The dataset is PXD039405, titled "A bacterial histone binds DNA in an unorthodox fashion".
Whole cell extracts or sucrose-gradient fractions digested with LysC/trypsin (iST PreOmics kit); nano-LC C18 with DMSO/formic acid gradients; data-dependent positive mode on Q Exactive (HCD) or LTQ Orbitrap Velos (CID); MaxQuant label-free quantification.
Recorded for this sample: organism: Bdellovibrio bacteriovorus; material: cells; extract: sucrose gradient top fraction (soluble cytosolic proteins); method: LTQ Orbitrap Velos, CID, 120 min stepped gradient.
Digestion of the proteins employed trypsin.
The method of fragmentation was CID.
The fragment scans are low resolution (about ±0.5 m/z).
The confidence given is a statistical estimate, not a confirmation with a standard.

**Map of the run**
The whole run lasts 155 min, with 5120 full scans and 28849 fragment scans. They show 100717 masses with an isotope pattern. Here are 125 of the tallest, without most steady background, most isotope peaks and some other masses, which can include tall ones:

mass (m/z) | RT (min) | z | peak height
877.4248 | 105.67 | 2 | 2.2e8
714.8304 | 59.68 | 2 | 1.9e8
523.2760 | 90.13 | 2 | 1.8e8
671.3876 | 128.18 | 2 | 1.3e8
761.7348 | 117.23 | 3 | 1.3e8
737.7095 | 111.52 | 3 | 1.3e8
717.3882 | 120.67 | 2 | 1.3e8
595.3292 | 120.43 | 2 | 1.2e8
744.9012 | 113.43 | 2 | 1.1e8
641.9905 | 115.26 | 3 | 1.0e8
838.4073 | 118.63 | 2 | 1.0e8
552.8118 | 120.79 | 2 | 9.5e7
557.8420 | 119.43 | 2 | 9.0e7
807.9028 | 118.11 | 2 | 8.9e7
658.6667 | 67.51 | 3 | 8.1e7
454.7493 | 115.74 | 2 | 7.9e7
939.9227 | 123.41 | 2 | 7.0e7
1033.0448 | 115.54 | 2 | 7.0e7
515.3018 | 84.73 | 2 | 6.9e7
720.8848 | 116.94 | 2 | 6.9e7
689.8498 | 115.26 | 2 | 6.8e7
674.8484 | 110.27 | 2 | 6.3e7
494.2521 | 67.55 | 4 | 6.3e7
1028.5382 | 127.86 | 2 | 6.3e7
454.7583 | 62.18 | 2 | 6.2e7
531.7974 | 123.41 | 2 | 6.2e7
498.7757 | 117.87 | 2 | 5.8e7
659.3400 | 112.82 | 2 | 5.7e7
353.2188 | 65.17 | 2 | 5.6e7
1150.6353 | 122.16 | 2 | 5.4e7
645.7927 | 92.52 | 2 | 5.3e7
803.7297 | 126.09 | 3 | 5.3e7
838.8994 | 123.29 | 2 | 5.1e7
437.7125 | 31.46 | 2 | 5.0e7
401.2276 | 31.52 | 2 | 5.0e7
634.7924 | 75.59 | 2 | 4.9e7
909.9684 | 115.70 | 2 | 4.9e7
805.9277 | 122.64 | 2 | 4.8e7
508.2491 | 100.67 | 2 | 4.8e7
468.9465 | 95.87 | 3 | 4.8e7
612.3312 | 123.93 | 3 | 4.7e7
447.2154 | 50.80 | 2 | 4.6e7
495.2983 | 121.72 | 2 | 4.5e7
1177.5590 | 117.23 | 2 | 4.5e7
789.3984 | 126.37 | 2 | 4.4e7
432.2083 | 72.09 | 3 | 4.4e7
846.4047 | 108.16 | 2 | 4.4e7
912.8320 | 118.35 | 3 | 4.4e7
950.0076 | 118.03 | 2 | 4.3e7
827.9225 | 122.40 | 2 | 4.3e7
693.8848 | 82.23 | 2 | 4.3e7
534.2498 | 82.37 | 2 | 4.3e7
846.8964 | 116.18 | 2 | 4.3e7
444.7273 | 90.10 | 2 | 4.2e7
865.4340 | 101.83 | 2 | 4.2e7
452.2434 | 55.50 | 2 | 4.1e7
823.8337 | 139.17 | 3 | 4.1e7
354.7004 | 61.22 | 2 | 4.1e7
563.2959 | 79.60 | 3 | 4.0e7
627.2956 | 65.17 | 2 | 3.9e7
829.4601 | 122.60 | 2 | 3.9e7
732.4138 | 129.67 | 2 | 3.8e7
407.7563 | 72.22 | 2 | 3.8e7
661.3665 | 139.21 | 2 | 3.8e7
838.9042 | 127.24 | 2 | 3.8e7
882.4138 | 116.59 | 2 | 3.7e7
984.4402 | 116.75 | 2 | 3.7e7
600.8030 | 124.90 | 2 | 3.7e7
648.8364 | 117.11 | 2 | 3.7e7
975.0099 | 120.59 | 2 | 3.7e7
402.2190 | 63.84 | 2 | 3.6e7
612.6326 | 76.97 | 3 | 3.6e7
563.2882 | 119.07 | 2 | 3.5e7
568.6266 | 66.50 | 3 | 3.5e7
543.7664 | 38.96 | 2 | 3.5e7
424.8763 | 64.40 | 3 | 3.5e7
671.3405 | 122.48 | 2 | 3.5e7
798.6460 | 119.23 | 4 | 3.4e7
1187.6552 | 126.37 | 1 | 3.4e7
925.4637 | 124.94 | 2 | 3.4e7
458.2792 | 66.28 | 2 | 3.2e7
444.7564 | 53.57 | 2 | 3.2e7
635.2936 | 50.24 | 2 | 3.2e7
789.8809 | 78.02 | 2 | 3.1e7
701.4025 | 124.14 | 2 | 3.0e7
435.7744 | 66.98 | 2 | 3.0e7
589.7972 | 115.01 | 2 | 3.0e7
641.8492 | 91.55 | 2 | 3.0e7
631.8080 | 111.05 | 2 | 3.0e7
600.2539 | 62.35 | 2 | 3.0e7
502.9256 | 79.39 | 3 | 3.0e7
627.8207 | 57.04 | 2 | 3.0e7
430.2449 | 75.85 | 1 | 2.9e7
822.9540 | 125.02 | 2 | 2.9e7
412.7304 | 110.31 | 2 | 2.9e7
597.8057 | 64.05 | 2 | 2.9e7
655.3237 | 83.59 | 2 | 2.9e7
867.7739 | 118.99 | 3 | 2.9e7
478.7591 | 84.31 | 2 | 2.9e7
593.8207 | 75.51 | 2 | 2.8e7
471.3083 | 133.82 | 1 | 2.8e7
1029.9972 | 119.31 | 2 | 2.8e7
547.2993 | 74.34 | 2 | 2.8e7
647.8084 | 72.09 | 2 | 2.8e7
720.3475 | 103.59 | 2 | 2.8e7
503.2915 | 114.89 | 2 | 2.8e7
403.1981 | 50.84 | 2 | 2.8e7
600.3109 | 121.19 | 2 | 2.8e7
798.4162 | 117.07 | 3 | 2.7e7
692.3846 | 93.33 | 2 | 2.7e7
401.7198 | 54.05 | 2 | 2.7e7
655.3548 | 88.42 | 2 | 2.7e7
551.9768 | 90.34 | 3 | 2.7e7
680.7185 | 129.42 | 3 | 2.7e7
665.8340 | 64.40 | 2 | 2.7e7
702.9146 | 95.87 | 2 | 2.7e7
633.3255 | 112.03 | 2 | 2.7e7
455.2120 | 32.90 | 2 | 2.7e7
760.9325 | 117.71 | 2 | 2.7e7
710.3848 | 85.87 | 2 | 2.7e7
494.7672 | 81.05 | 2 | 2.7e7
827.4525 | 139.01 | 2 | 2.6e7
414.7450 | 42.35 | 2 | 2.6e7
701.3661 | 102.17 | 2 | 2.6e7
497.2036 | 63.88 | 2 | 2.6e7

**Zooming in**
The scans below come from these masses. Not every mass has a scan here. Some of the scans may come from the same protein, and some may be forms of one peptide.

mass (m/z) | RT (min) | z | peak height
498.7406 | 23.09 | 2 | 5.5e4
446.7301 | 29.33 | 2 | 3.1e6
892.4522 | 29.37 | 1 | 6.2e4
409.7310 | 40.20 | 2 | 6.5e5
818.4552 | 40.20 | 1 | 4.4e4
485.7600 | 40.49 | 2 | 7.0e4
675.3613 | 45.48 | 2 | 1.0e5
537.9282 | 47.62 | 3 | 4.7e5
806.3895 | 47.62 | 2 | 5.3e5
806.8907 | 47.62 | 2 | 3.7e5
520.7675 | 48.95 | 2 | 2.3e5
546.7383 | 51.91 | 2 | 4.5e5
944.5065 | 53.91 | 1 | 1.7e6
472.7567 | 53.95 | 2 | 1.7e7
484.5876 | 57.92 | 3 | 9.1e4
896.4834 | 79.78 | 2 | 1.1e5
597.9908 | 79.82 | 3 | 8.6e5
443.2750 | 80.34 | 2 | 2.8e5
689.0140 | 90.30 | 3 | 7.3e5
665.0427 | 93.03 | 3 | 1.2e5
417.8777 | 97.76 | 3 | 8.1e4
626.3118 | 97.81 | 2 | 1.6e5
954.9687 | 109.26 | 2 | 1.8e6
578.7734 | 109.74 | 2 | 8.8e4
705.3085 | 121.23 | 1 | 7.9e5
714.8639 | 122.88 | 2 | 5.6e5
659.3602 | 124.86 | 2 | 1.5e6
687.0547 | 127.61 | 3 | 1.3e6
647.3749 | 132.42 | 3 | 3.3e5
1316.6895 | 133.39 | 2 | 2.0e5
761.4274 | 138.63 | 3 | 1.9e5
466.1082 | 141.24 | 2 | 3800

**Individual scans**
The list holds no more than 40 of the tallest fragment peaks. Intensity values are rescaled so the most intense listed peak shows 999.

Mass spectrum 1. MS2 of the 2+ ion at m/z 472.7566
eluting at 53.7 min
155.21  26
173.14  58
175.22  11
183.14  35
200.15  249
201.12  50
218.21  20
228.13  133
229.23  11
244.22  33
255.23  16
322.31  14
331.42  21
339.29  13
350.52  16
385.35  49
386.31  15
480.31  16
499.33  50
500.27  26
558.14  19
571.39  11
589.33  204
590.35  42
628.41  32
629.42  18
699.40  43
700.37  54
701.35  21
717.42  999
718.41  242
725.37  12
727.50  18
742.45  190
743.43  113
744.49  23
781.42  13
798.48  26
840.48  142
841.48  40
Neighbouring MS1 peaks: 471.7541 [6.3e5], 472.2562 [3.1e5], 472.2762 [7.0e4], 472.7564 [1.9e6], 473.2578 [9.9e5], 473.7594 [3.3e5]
Putative IDs:
#1 NIQEELAK (99%)
Source protein: Elongation factor G 2 (fusA2, Q6MP77)
Peak assignments: 200.15 a(2) or y(2)-H2O, 218.21 y(2), 228.13 b(2), 331.42 y(3), 589.33 y(5), 590.35 y(5) iso1, 700.37 y(6)-NH3, 701.35 y(6)-NH3 iso1, 717.42 y(6), 718.41 y(6) iso1, 798.48 b(7)

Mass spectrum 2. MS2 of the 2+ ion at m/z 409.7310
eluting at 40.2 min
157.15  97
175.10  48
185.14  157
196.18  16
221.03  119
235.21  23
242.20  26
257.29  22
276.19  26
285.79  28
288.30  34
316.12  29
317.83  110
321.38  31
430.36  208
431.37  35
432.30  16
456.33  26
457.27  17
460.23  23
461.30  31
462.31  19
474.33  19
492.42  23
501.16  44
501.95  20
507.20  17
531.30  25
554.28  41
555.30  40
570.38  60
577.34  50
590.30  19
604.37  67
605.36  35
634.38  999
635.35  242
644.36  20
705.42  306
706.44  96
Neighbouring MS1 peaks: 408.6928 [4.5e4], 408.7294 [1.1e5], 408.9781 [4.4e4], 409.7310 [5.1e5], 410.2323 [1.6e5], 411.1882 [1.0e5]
Putative IDs:
#1 IAGM[Oxidation]AALR (99%)
Source protein: Elongation factor G 2 (fusA2, Q6MP77)
Peak assignments: 157.15 a(2) or y(1)-H2O, 175.10 y(1), 185.14 b(2), 242.20 b(3), 288.30 y(2), 317.83 y(6)^2, 430.36 y(4), 431.37 y(4) iso1, 460.23 b(5), 531.30 b(6), 577.34 y(5), 634.38 y(6), 635.35 y(6) iso1, 644.36 b(7), 705.42 y(7), 706.44 y(7) iso1

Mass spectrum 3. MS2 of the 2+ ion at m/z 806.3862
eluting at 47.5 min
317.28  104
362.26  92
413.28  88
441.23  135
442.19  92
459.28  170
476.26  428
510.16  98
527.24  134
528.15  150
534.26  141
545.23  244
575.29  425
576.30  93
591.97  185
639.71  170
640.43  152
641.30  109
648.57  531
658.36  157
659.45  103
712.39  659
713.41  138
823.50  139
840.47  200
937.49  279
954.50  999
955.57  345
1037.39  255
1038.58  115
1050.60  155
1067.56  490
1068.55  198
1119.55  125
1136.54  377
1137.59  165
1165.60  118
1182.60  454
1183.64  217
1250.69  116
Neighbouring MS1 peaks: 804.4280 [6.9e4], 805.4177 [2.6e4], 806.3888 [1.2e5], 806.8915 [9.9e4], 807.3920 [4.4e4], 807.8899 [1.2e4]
Putative IDs:
#1 NSDLDINQHVNNTK (99%)
Source protein: Uncharacterized protein (Bd2498, Q6MKA8)
Peak assignments: 362.26 y(3), 413.28 b(4)-NH3, 459.28 y(4)-NH3, 476.26 y(4), 527.24 b(5)-H2O, 528.15 b(5)-NH3, 534.26 y(9)^2, 545.23 b(5), 575.29 y(5), 576.30 y(5) iso1, 591.97 y(10)^2, 648.57 y(11)^2, 658.36 b(6), 712.39 y(6), 713.41 y(6) iso1, 823.50 y(7)-NH3, 840.47 y(7), 937.49 y(8)-NH3, 954.50 y(8), 955.57 y(8) iso1, 1037.39 b(9), 1038.58 b(9) iso1, 1050.60 y(9)-NH3, 1067.56 y(9), 1068.55 y(9) iso1, 1119.55 b(10)-NH3, 1136.54 b(10), 1137.59 b(10) iso1, 1165.60 y(10)-NH3, 1182.60 y(10), 1183.64 y(10) iso1, 1250.69 b(11)

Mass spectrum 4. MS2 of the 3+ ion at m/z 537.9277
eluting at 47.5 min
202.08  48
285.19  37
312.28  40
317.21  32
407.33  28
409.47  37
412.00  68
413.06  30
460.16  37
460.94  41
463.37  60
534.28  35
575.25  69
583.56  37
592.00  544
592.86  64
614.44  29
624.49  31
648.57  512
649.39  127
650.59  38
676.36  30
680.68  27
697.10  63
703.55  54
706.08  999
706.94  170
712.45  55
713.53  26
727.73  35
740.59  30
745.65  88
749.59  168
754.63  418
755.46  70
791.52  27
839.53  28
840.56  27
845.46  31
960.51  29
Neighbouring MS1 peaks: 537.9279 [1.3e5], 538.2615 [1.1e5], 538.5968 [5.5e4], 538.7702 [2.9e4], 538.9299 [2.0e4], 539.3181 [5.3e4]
The same neutral mass as scan 3, in a different charge state and at about the same time. Shared peaks include that scan's y(5), y(6), y(9)^2, y(10)^2 and y(11)^2.
Putative IDs:
#1 NSDLDINQHVNNTK (99%)
Source protein: Uncharacterized protein (Bd2498, Q6MKA8)
Peak assignments: 202.08 b(2), 317.21 b(3), 534.28 y(9)^2, 575.25 y(5), 592.00 y(10)^2, 648.57 y(11)^2, 706.08 y(12)^2, 712.45 y(6), 713.53 y(6) iso1, 749.59 y(13)^2

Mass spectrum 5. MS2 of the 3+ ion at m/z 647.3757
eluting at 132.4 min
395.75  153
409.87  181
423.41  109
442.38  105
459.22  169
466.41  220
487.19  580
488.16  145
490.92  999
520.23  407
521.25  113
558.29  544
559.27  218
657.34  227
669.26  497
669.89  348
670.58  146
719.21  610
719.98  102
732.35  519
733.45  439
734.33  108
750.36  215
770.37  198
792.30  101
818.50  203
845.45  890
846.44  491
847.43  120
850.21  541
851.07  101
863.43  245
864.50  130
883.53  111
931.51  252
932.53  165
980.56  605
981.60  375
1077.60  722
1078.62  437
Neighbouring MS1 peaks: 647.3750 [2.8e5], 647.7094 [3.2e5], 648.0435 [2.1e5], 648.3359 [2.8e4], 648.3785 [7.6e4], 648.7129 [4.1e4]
Putative IDs:
#1 QIDFVFIPPLLHPYLK (99%)
Source protein: Endonuclease/exonuclease/phosphatase domain-containing protein (Bd2555, Q6MK57)
Peak assignments: 442.38 y(7)^2, 487.19 b(4)-NH3, 488.16 b(4)-NH3 iso1, 490.92 y(8)^2, 520.23 y(4), 521.25 y(4) iso1, 657.34 y(5), 669.26 y(11)^2, 719.21 y(12)^2, 732.35 b(6)-H2O, 750.36 b(6), 770.37 y(6), 792.30 y(13)^2, 845.45 b(7)-H2O, 846.44 b(7)-H2O iso1, 850.21 y(14)^2, 863.43 b(7), 864.50 b(7) iso1, 883.53 y(7), 980.56 y(8), 981.60 y(8) iso1, 1077.60 y(9), 1078.62 y(9) iso1

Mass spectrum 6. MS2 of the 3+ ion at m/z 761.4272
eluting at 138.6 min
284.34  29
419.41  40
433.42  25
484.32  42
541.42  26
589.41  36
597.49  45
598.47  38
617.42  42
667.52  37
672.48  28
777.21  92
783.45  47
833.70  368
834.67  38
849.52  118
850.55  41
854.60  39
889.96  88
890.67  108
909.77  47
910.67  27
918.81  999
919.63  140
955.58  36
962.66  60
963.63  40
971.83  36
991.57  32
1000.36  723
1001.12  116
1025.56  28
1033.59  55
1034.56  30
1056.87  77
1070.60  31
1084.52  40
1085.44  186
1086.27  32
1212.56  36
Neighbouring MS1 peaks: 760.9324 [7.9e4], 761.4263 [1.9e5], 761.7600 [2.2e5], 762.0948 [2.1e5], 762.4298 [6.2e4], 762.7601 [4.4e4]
Putative IDs:
#1 LGLYGLLNLLQETAWIHAEK (99%)
Source protein: Uncharacterized protein (Bd2498, Q6MKA8)
Peak assignments: 284.34 b(3), 484.32 y(4), 589.41 a(6), 597.49 y(5), 617.42 b(6), 777.21 y(13)^2, 783.45 y(6), 833.70 y(14)^2, 854.60 y(7), 889.96 y(15)^2, 918.81 y(16)^2, 955.58 y(8), 1000.36 y(17)^2, 1056.87 y(18)^2, 1070.60 b(10), 1084.52 y(9), 1085.44 y(19)^2, 1212.56 y(10)

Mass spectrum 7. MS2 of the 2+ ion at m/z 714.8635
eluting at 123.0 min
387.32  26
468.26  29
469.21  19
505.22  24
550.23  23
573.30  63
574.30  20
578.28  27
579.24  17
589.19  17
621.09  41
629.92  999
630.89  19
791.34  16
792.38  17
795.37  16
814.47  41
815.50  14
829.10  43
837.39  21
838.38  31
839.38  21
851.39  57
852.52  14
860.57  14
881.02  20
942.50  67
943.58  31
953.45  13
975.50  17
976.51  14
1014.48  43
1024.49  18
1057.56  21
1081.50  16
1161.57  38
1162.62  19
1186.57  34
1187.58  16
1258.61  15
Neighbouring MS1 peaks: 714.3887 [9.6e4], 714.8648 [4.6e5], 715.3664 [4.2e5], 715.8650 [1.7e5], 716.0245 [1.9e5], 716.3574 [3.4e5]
Putative IDs:
#1 GLPFYFDLQSNK (99%)
Source protein: Endonuclease/exonuclease/phosphatase domain-containing protein (Bd2555, Q6MK57)
Peak assignments: 387.32 a(4), 550.23 a(5), 578.28 b(5), 629.92 y(10)^2, 851.39 y(7), 852.52 y(7) iso1, 1014.48 y(8), 1161.57 y(9), 1162.62 y(9) iso1

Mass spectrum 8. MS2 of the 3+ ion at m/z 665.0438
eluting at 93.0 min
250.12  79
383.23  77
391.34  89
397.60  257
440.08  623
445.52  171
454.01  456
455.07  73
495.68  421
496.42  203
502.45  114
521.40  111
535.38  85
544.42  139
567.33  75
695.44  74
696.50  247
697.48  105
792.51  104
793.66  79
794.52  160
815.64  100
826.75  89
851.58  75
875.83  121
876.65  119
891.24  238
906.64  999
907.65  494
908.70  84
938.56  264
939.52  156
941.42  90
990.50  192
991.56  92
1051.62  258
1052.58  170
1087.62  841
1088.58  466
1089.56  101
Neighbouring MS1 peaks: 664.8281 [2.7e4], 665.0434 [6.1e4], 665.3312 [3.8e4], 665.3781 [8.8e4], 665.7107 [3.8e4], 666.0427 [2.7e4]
Putative IDs:
#1 IVGK[Carbamidomethyl]IQPLPPQEDGAVFK (35%)
Source protein: Elongation factor G 2 (fusA2, Q6MP77), if the peptide is right
Peak assignments: 383.23 y(7)^2, 397.60 b(7)^2, 454.01 b(8)^2, 495.68 y(9)^2, 502.45 b(9)^2, 521.40 y(5), 535.38 y(10)-H2O^2, 544.42 y(10)^2, 696.50 b(6), 697.48 b(6) iso1, 891.24 y(16)^2, 906.64 b(8), 907.65 b(8) iso1, 990.50 y(9), 991.56 y(9) iso1, 1087.62 y(10), 1088.58 y(10) iso1

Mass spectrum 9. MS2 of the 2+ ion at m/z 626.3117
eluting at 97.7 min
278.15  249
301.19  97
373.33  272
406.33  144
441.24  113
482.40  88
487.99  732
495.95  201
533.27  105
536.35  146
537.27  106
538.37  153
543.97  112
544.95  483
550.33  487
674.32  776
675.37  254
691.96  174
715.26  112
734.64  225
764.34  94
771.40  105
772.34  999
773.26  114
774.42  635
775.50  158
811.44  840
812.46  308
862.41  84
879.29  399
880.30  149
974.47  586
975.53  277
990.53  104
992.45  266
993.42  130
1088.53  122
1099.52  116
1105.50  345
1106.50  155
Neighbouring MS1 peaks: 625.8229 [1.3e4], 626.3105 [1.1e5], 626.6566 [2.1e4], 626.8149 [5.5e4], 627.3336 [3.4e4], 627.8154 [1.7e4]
Putative IDs:
#1 YNYHWDLLK (99%)
Source protein: Solute-binding protein family 3/N-terminal domain-containing protein (Bd1343, Q6MNB6)
Peak assignments: 278.15 b(2), 373.33 y(3), 406.33 y(6)^2, 441.24 b(3), 487.99 y(7)^2, 544.95 y(8)^2, 674.32 y(5), 675.37 y(5) iso1, 764.34 b(5), 811.44 y(6), 812.46 y(6) iso1, 879.29 b(6), 880.30 b(6) iso1, 974.47 y(7), 975.53 y(7) iso1, 992.45 b(7), 993.42 b(7) iso1, 1088.53 y(8), 1105.50 b(8), 1106.50 b(8) iso1

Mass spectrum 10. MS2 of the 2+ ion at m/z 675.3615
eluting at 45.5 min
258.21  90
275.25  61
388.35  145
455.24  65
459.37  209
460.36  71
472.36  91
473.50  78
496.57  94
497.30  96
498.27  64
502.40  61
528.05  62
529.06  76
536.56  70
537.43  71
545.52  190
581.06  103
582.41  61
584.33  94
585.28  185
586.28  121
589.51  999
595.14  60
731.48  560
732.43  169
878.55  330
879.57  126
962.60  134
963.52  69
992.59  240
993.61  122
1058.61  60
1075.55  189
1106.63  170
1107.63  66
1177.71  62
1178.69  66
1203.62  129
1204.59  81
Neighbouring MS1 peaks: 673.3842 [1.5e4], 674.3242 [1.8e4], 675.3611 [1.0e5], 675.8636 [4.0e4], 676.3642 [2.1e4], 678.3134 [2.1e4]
Putative IDs:
#1 TAANNFSK[Carbamidomethyl]ALQK (75%)
Source protein: Elongation factor G 2 (fusA2, Q6MP77), if the peptide is right
Peak assignments: 258.21 y(2)-NH3, 275.25 y(2), 388.35 y(3), 455.24 b(5)-NH3, 459.37 y(4), 460.36 y(4) iso1, 472.36 b(5), 589.51 y(10)^2, 731.48 y(6), 732.43 y(6) iso1, 878.55 y(7), 879.57 y(7) iso1, 962.60 b(9), 963.52 b(9) iso1, 992.59 y(8), 993.61 y(8) iso1, 1058.61 b(10)-NH3, 1075.55 b(10), 1106.63 y(9), 1107.63 y(9) iso1, 1177.71 y(10), 1203.62 b(11), 1204.59 b(11) iso1

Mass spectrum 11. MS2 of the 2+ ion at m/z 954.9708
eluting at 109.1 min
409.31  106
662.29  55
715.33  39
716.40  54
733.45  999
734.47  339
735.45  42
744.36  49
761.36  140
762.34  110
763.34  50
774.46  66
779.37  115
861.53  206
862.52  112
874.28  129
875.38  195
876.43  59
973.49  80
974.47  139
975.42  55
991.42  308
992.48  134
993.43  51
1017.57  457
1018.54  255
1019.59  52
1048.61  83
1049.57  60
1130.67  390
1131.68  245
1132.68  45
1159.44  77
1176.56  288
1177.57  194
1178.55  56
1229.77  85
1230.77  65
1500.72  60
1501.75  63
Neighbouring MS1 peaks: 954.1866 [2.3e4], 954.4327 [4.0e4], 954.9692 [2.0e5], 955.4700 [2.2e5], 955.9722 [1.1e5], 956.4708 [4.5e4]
Putative IDs:
#1 EFNC[Carbamidomethyl]EVIVGQPQVAYR (90%)
Source protein: Elongation factor G 2 (fusA2, Q6MP77)
Peak assignments: 409.31 y(3), 662.29 b(5)-H2O, 716.40 y(6)-NH3, 733.45 y(6), 734.47 y(6) iso1, 761.36 b(6)-H2O, 779.37 b(6), 861.53 y(7), 862.52 y(7) iso1, 874.28 b(7)-H2O, 875.38 b(7)-NH3, 876.43 b(7)-NH3 iso1, 973.49 b(8)-H2O, 974.47 b(8)-NH3, 975.42 b(8)-NH3 iso1, 991.42 b(8), 992.48 b(8) iso1, 1017.57 y(9), 1018.54 y(9) iso1, 1048.61 b(9), 1049.57 b(9) iso1, 1130.67 y(10), 1131.68 y(10) iso1, 1159.44 b(10)-NH3, 1176.56 b(10), 1177.57 b(10) iso1, 1229.77 y(11), 1230.77 y(11) iso1, 1500.72 b(13), 1501.75 y(13)-NH3

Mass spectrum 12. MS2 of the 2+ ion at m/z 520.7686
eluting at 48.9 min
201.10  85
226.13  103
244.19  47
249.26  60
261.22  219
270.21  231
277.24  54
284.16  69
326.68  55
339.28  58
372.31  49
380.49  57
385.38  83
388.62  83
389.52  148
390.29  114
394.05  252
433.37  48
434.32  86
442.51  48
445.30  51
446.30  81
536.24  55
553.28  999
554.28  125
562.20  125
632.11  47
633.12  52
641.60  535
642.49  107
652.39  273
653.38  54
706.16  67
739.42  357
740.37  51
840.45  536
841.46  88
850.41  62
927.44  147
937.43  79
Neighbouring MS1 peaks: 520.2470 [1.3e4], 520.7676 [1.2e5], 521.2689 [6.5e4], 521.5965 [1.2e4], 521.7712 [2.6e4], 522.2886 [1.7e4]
Putative IDs:
#1 LSTSVYENK (99%)
Source protein: Endonuclease/exonuclease/phosphatase domain-containing protein (Bd2555, Q6MK57)
Peak assignments: 201.10 b(2), 244.19 y(2)-NH3, 261.22 y(2), 277.24 y(4)^2, 284.16 b(3)-H2O, 326.68 y(5)^2, 390.29 y(3), 536.24 y(4)-NH3, 553.28 y(4), 554.28 y(4) iso1, 652.39 y(5), 653.38 y(5) iso1, 739.42 y(6), 740.37 y(6) iso1, 840.45 y(7), 841.46 y(7) iso1, 927.44 y(8)

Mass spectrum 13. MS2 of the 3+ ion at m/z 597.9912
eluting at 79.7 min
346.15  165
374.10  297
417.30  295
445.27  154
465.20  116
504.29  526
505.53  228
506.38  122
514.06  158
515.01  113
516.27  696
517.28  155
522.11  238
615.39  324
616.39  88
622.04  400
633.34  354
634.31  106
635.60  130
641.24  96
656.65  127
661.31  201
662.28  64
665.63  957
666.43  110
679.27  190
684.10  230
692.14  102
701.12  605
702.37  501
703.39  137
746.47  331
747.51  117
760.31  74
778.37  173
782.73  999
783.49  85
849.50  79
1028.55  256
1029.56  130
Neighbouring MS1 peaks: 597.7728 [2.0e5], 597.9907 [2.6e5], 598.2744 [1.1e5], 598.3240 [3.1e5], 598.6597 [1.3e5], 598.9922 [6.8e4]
Putative IDs:
#1 EVYASAKPTVLEPIM[Oxidation]K (99%)
Source protein: Elongation factor G 2 (fusA2, Q6MP77)
Peak assignments: 374.10 b(3)-H2O or y(6)^2, 445.27 b(4)-H2O, 504.29 y(4), 622.04 y(11)^2, 633.34 y(5), 634.31 y(5) iso1, 665.63 y(12)^2, 692.14 y(13)-H2O^2, 701.12 y(13)^2, 746.47 y(6), 747.51 y(6) iso1, 782.73 y(14)^2, 1028.55 b(10)-H2O, 1029.56 b(10)-H2O iso1

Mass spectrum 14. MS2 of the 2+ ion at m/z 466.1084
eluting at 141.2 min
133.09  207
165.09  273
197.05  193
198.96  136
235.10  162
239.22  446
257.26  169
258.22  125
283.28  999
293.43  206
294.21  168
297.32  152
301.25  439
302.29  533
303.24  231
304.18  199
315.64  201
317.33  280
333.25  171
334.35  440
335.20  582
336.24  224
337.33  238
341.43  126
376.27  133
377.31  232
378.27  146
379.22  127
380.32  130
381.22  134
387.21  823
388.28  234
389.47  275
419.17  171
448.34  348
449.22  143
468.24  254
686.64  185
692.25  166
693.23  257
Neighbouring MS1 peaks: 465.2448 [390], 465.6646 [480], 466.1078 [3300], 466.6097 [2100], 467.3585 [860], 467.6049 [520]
Putative IDs: not identified

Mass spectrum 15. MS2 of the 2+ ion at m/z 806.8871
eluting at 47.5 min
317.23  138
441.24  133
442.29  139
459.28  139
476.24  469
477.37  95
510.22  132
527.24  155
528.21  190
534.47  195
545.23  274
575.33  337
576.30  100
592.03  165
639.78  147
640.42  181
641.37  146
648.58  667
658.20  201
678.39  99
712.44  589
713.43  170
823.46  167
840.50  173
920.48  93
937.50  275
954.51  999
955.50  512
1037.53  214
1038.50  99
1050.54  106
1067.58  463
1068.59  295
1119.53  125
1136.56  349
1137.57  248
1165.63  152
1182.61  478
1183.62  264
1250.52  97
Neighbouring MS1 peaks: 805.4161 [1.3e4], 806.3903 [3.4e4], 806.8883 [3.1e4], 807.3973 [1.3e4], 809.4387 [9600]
Putative IDs:
#1 NSDLDINQHVNNTK isolated at M+1 (90%)
Source protein: Uncharacterized protein (Bd2498, Q6MKA8)
Peak assignments: 317.23 b(3), 459.28 y(4)-NH3, 476.24 y(4), 477.37 y(4) iso1, 527.24 b(5)-H2O, 528.21 b(5)-NH3, 534.47 y(9)^2, 545.23 b(5), 575.33 y(5), 576.30 y(5) iso1, 592.03 y(10)^2, 648.58 y(11)^2, 658.20 b(6), 712.44 y(6), 713.43 y(6) iso1, 823.46 y(7)-NH3, 840.50 y(7), 937.50 y(8)-NH3, 954.51 y(8), 955.50 y(8) iso1, 1037.53 b(9), 1038.50 b(9) iso1, 1050.54 y(9)-NH3, 1067.58 y(9), 1068.59 y(9) iso1, 1119.53 b(10)-NH3, 1136.56 b(10), 1137.57 b(10) iso1, 1165.63 y(10)-NH3, 1182.61 y(10), 1183.62 y(10) iso1, 1250.52 b(11)

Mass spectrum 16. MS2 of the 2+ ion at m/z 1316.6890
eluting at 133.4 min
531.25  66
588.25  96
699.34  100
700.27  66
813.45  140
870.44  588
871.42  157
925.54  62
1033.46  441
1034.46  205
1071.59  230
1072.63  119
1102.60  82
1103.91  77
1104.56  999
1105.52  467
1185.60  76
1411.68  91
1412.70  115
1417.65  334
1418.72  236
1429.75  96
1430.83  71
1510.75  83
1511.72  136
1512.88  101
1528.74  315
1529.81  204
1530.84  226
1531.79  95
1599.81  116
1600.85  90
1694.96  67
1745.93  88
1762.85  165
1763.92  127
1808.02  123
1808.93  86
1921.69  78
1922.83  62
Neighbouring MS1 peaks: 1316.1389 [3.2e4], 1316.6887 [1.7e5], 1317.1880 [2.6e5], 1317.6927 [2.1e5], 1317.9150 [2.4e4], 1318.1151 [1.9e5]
Putative IDs:
#1 LAANQDVLNYLTLVAYGPQGPSEAK (90%)
Source protein: Transglycosylase SLT domain-containing protein (Bd1830, Q6MM18)
Peak assignments: 531.25 y(5), 588.25 y(6), 699.34 y(7)-NH3, 813.45 y(8), 870.44 y(9), 871.42 y(9) iso1, 1033.46 y(10), 1034.46 y(10) iso1, 1102.60 b(10), 1104.56 y(11), 1105.52 y(11) iso1, 1185.60 y(12)-H2O, 1411.68 b(13)-H2O, 1412.70 b(13)-NH3, 1417.65 y(14), 1418.72 y(14) iso1, 1429.75 b(13), 1430.83 b(13) iso1, 1510.75 b(14)-H2O, 1511.72 b(14)-NH3, 1512.88 b(14)-NH3 iso1, 1528.74 b(14), 1529.81 b(14) iso1, 1530.84 y(15), 1531.79 y(15) iso1, 1599.81 b(15), 1600.85 b(15) iso1, 1745.93 b(16)-NH3, 1762.85 b(16), 1763.92 b(16) iso1, 1808.02 y(17), 1808.93 y(17) iso1

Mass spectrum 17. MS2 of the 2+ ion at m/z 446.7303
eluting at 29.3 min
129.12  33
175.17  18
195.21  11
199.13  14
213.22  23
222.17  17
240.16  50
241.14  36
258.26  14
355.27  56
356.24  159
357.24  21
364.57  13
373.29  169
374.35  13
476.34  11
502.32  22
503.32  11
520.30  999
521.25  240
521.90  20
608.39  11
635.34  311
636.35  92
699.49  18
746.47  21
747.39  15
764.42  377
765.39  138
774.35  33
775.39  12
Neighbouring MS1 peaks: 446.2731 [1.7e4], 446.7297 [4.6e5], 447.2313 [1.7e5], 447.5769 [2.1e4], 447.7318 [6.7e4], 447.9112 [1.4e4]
Putative IDs:
#1 KEDPTFR (99%)
Source protein: Elongation factor G 2 (fusA2, Q6MP77)
Peak assignments: 175.17 y(1), 240.16 b(2)-H2O, 355.27 b(3)-H2O, 356.24 b(3)-NH3, 357.24 b(3)-NH3 iso1, 373.29 b(3), 374.35 b(3) iso1, 502.32 y(4)-H2O, 520.30 y(4), 521.25 y(4) iso1, 635.34 y(5), 636.35 y(5) iso1, 746.47 y(6)-H2O, 764.42 y(6), 765.39 y(6) iso1

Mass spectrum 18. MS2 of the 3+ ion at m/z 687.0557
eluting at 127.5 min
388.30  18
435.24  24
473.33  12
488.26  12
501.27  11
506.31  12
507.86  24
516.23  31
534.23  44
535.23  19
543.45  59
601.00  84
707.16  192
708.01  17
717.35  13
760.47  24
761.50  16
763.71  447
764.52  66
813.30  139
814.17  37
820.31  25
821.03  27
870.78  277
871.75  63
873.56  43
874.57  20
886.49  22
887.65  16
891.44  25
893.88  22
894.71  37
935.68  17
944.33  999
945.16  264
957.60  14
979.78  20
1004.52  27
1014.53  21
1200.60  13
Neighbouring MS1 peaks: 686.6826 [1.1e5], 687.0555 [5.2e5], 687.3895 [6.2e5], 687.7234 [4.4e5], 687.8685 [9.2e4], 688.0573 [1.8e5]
Putative IDs: none found

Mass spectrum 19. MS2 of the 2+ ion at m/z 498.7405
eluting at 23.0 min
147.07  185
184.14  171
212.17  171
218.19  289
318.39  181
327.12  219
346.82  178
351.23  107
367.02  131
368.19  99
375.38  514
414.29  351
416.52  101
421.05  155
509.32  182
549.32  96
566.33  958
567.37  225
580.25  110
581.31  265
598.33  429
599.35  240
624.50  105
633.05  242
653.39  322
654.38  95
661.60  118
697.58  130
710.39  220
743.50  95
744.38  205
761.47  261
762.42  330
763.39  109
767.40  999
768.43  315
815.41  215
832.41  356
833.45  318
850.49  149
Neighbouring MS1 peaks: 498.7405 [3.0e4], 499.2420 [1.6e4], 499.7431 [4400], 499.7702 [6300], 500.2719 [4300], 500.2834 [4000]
Putative IDs:
#1 QTGGSGQYAK (99%)
Source protein: Elongation factor G 2 (fusA2, Q6MP77)
Peak assignments: 147.07 y(1), 212.17 b(2)-H2O, 218.19 y(2), 327.12 b(4)-NH3, 509.32 y(4), 549.32 y(5)-NH3, 566.33 y(5), 567.37 y(5) iso1, 598.33 b(7)-H2O, 653.39 y(6), 654.38 y(6) iso1, 710.39 y(7), 767.40 y(8), 768.43 y(8) iso1, 832.41 b(9)-H2O, 850.49 b(9)

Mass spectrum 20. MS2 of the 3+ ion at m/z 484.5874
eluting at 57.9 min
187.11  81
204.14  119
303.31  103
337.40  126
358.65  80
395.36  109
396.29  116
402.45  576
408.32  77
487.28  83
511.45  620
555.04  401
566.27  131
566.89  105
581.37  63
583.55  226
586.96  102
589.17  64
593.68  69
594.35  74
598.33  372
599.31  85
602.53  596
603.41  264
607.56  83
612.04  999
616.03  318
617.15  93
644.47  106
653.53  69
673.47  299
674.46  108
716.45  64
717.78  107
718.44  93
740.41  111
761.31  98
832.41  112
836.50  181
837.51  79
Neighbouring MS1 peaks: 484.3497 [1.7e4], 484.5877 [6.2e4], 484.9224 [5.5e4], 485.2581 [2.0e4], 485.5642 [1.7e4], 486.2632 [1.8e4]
Putative IDs:
#1 QTGGSGQYAK[Carboxymethyl]IVGK (70%)
Source protein: Elongation factor G 2 (fusA2, Q6MP77), if the peptide is right
Peak assignments: 187.11 y(2)-NH3, 204.14 y(2), 303.31 y(3), 337.40 y(6)^2, 408.32 y(12)^3, 511.45 y(9)^2, 555.04 y(10)^2, 566.27 b(11)-H2O^2, 583.55 y(11)^2, 598.33 b(7)-H2O, 599.31 b(7)-H2O iso1, 602.53 y(5), 603.41 y(5) iso1, 612.04 y(12)^2, 616.03 b(12)-H2O^2 or b(7), 644.47 b(13)-H2O^2, 673.47 y(6), 674.46 y(6) iso1, 761.31 b(8)-H2O, 832.41 b(9)-H2O, 836.50 y(7), 837.51 y(7) iso1

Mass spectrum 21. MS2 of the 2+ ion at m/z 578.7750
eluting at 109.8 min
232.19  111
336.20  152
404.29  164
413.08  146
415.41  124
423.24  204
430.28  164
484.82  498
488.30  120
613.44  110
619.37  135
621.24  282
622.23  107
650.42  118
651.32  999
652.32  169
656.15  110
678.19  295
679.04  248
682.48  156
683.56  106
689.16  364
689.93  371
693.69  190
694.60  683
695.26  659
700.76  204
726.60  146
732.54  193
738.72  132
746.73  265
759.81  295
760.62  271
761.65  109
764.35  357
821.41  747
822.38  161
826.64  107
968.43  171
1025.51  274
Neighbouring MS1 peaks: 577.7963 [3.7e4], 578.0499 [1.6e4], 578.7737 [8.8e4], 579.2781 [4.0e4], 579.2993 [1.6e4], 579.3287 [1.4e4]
Putative IDs:
#1 MGFGLLDM[Oxidation]EK (99%)
Source protein: Uncharacterized protein (Bd2498, Q6MKA8)
Peak assignments: 336.20 b(3), 423.24 y(3), 484.82 y(8)^2, 488.30 b(5)-H2O, 619.37 b(6), 651.32 y(5), 652.32 y(5) iso1, 764.35 y(6), 821.41 y(7), 822.38 y(7) iso1, 968.43 y(8), 1025.51 y(9)

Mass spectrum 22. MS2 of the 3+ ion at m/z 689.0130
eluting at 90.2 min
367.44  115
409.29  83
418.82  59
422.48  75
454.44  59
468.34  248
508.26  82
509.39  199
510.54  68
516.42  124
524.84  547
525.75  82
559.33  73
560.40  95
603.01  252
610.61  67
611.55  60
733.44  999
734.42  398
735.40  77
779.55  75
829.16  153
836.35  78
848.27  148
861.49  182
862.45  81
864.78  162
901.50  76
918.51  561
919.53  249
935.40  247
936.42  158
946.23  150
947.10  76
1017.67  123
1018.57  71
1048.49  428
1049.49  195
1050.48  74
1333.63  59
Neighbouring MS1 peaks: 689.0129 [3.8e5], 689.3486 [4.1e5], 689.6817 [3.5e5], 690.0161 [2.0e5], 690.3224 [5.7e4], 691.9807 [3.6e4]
Against scan 11, the neutral mass is about 156.09 Da heavier. Recurring here: scan 11's y(3), y(6), y(7) and y(9). Moved by the same mass: scan 11's b(6) to 935.40 (b(7) here).
Putative IDs:
#1 REFNC[Carbamidomethyl]EVIVGQPQVAYR (99%)
Source protein: Elongation factor G 2 (fusA2, Q6MP77)
Peak assignments: 367.44 y(6)^2, 409.29 y(3), 418.82 b(6)^2, 468.34 b(7)^2, 508.26 y(4), 509.39 y(9)^2, 524.84 b(8)^2, 603.01 b(10)^2, 733.44 y(6), 734.42 y(6) iso1, 779.55 b(13)^2, 829.16 b(14)^2, 836.35 b(6), 861.49 y(7), 862.45 y(7) iso1, 864.78 b(15)^2, 901.50 y(8)-NH3, 918.51 y(8), 919.53 y(8) iso1, 935.40 b(7), 936.42 b(7) iso1, 946.23 b(16)^2 or y(16)-H2O^2, 1017.67 y(9), 1018.57 y(9) iso1, 1048.49 b(8), 1049.49 b(8) iso1

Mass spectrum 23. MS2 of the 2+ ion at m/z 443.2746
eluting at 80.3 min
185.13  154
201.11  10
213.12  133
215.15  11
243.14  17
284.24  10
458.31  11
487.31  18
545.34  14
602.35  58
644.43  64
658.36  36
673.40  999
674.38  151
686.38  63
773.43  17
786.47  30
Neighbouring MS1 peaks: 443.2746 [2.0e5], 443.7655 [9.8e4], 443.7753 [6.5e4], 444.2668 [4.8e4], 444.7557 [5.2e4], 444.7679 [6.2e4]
Putative IDs:
#1 VIADLNLK (99%)
Source protein: Solute-binding protein family 3/N-terminal domain-containing protein (Bd1343, Q6MNB6)
Peak assignments: 185.13 a(2), 213.12 b(2), 284.24 b(3), 602.35 y(5), 673.40 y(6), 674.38 y(6) iso1, 786.47 y(7)

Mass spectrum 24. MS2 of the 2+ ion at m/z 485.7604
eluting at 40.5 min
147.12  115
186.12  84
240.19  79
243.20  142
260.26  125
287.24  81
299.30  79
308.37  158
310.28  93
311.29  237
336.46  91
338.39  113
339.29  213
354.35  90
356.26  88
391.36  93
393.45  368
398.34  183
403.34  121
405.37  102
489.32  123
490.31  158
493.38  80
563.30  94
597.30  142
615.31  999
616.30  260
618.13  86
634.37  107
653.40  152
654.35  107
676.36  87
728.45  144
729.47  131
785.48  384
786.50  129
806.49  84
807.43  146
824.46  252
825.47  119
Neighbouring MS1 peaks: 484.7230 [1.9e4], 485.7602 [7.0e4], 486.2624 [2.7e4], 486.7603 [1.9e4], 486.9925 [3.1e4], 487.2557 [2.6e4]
Putative IDs:
#1 ANGLHSMLK (99%)
Source protein: Regulator of cysteine desulfurase activity (sufE, Q6MLP6)
Peak assignments: 147.12 y(1), 186.12 b(2), 243.20 b(3), 260.26 y(2), 299.30 y(5)-H2O^2, 308.37 y(5)^2, 339.29 b(4)-NH3, 356.26 b(4), 391.36 y(3), 393.45 y(7)^2, 493.38 b(5), 563.30 b(6)-NH3, 615.31 y(5), 616.30 y(5) iso1, 728.45 y(6), 785.48 y(7), 786.50 y(7) iso1, 806.49 b(8)-H2O, 807.43 b(8)-NH3, 824.46 b(8), 825.47 b(8) iso1

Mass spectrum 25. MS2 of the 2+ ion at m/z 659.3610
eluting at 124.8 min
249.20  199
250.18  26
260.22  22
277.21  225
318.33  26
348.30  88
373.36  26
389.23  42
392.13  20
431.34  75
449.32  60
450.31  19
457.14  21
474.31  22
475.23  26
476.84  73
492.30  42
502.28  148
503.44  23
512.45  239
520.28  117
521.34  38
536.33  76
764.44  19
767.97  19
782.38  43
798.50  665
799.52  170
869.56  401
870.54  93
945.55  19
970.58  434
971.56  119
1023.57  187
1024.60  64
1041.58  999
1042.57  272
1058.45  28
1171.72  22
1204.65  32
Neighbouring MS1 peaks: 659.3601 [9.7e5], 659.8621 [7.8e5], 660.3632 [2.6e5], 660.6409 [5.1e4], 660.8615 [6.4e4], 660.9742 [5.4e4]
Putative IDs:
#1 LYATAFDYLLK (99%)
Source protein: Regulator of cysteine desulfurase activity (sufE, Q6MLP6)
Peak assignments: 249.20 a(2), 260.22 y(2), 277.21 b(2), 348.30 b(3), 373.36 y(3), 431.34 b(4)-H2O, 449.32 b(4), 450.31 b(4) iso1, 476.84 y(8)-H2O^2, 492.30 a(5), 502.28 b(5)-H2O, 503.44 b(5)-H2O iso1, 512.45 y(9)-H2O^2, 520.28 b(5), 536.33 y(4), 764.44 b(7)-H2O, 782.38 b(7), 798.50 y(6), 799.52 y(6) iso1, 869.56 y(7), 870.54 y(7) iso1, 945.55 b(8), 970.58 y(8), 971.56 y(8) iso1, 1023.57 y(9)-H2O, 1041.58 y(9), 1042.57 y(9) iso1, 1058.45 b(9), 1171.72 b(10), 1204.65 y(10)

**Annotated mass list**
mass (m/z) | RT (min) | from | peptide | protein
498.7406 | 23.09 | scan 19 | QTGGSGQYAK | fusA2
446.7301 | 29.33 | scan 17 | KEDPTFR | fusA2
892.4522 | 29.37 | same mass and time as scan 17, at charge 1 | KEDPTFR | fusA2
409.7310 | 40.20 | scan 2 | IAGM[Oxidation]AALR | fusA2
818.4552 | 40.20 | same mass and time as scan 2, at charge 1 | IAGM[Oxidation]AALR | fusA2
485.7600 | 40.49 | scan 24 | ANGLHSMLK | sufE
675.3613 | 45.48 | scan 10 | TAANNFSK[Carbamidomethyl]ALQK (uncertain) | fusA2, if the peptide is right
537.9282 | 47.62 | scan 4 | NSDLDINQHVNNTK | Uncharacterized protein (Q6MKA8)
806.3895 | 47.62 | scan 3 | NSDLDINQHVNNTK | Uncharacterized protein (Q6MKA8)
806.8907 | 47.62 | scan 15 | NSDLDINQHVNNTK isolated at M+1 | Uncharacterized protein (Q6MKA8)
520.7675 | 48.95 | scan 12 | LSTSVYENK | Endonuclease/exonuclease/phosphatase domain-containing protein (Q6MK57)
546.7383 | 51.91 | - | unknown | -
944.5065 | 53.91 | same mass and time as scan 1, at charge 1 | NIQEELAK | fusA2
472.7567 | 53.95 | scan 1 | NIQEELAK | fusA2
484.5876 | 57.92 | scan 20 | QTGGSGQYAK[Carboxymethyl]IVGK (uncertain) | fusA2, if the peptide is right
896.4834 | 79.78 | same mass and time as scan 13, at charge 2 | EVYASAKPTVLEPIM[Oxidation]K | fusA2
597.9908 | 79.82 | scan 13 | EVYASAKPTVLEPIM[Oxidation]K | fusA2
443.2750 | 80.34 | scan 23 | VIADLNLK | Solute-binding protein family 3/N-terminal domain-containing protein (Q6MNB6)
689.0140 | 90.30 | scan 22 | REFNC[Carbamidomethyl]EVIVGQPQVAYR | fusA2
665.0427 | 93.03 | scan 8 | IVGK[Carbamidomethyl]IQPLPPQEDGAVFK (only a guess) | fusA2, if the peptide is right
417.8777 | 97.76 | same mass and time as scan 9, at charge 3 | YNYHWDLLK | Solute-binding protein family 3/N-terminal domain-containing protein (Q6MNB6)
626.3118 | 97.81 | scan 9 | YNYHWDLLK | Solute-binding protein family 3/N-terminal domain-containing protein (Q6MNB6)
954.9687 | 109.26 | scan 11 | EFNC[Carbamidomethyl]EVIVGQPQVAYR | fusA2
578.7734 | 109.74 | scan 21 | MGFGLLDM[Oxidation]EK | Uncharacterized protein (Q6MKA8)
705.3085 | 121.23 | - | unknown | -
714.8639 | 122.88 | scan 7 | GLPFYFDLQSNK | Endonuclease/exonuclease/phosphatase domain-containing protein (Q6MK57)
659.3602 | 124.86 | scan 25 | LYATAFDYLLK | sufE
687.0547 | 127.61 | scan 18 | unknown | -
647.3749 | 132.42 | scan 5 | QIDFVFIPPLLHPYLK | Endonuclease/exonuclease/phosphatase domain-containing protein (Q6MK57)
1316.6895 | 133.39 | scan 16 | LAANQDVLNYLTLVAYGPQGPSEAK | Transglycosylase SLT domain-containing protein (Q6MM18)
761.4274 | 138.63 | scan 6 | LGLYGLLNLLQETAWIHAEK | Uncharacterized protein (Q6MKA8)
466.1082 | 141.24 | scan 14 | unknown | -

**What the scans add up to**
- Scans 1, 2, 11, 13, 17, 19 and 22: 7 peptides of Elongation factor G 2 (fusA2, Q6MP77). These scans cover residues 432-438, 467-483, 499-508, 586-609 and 684-691 of its 702 residues. Scans 8, 10 and 20 may belong here too.
- Scans 3, 4, 6, 15 and 21: 3 peptides of Uncharacterized protein (Bd2498, Q6MKA8). These scans cover residues 26-55 and 165-178 of its 257 residues.
- Scans 5, 7 and 12: 3 peptides of Endonuclease/exonuclease/phosphatase domain-containing protein (Bd2555, Q6MK57). These scans cover residues 42-50, 115-126 and 282-297 of its 343 residues.
- Scans 9 and 23: 2 peptides of Solute-binding protein family 3/N-terminal domain-containing protein (Bd1343, Q6MNB6). These scans cover residues 16-24 and 234-241 of its 270 residues.
- Scans 24 and 25: 2 peptides of Regulator of cysteine desulfurase activity (sufE, Q6MLP6). These scans cover residues 119-127 and 131-141 of its 144 residues.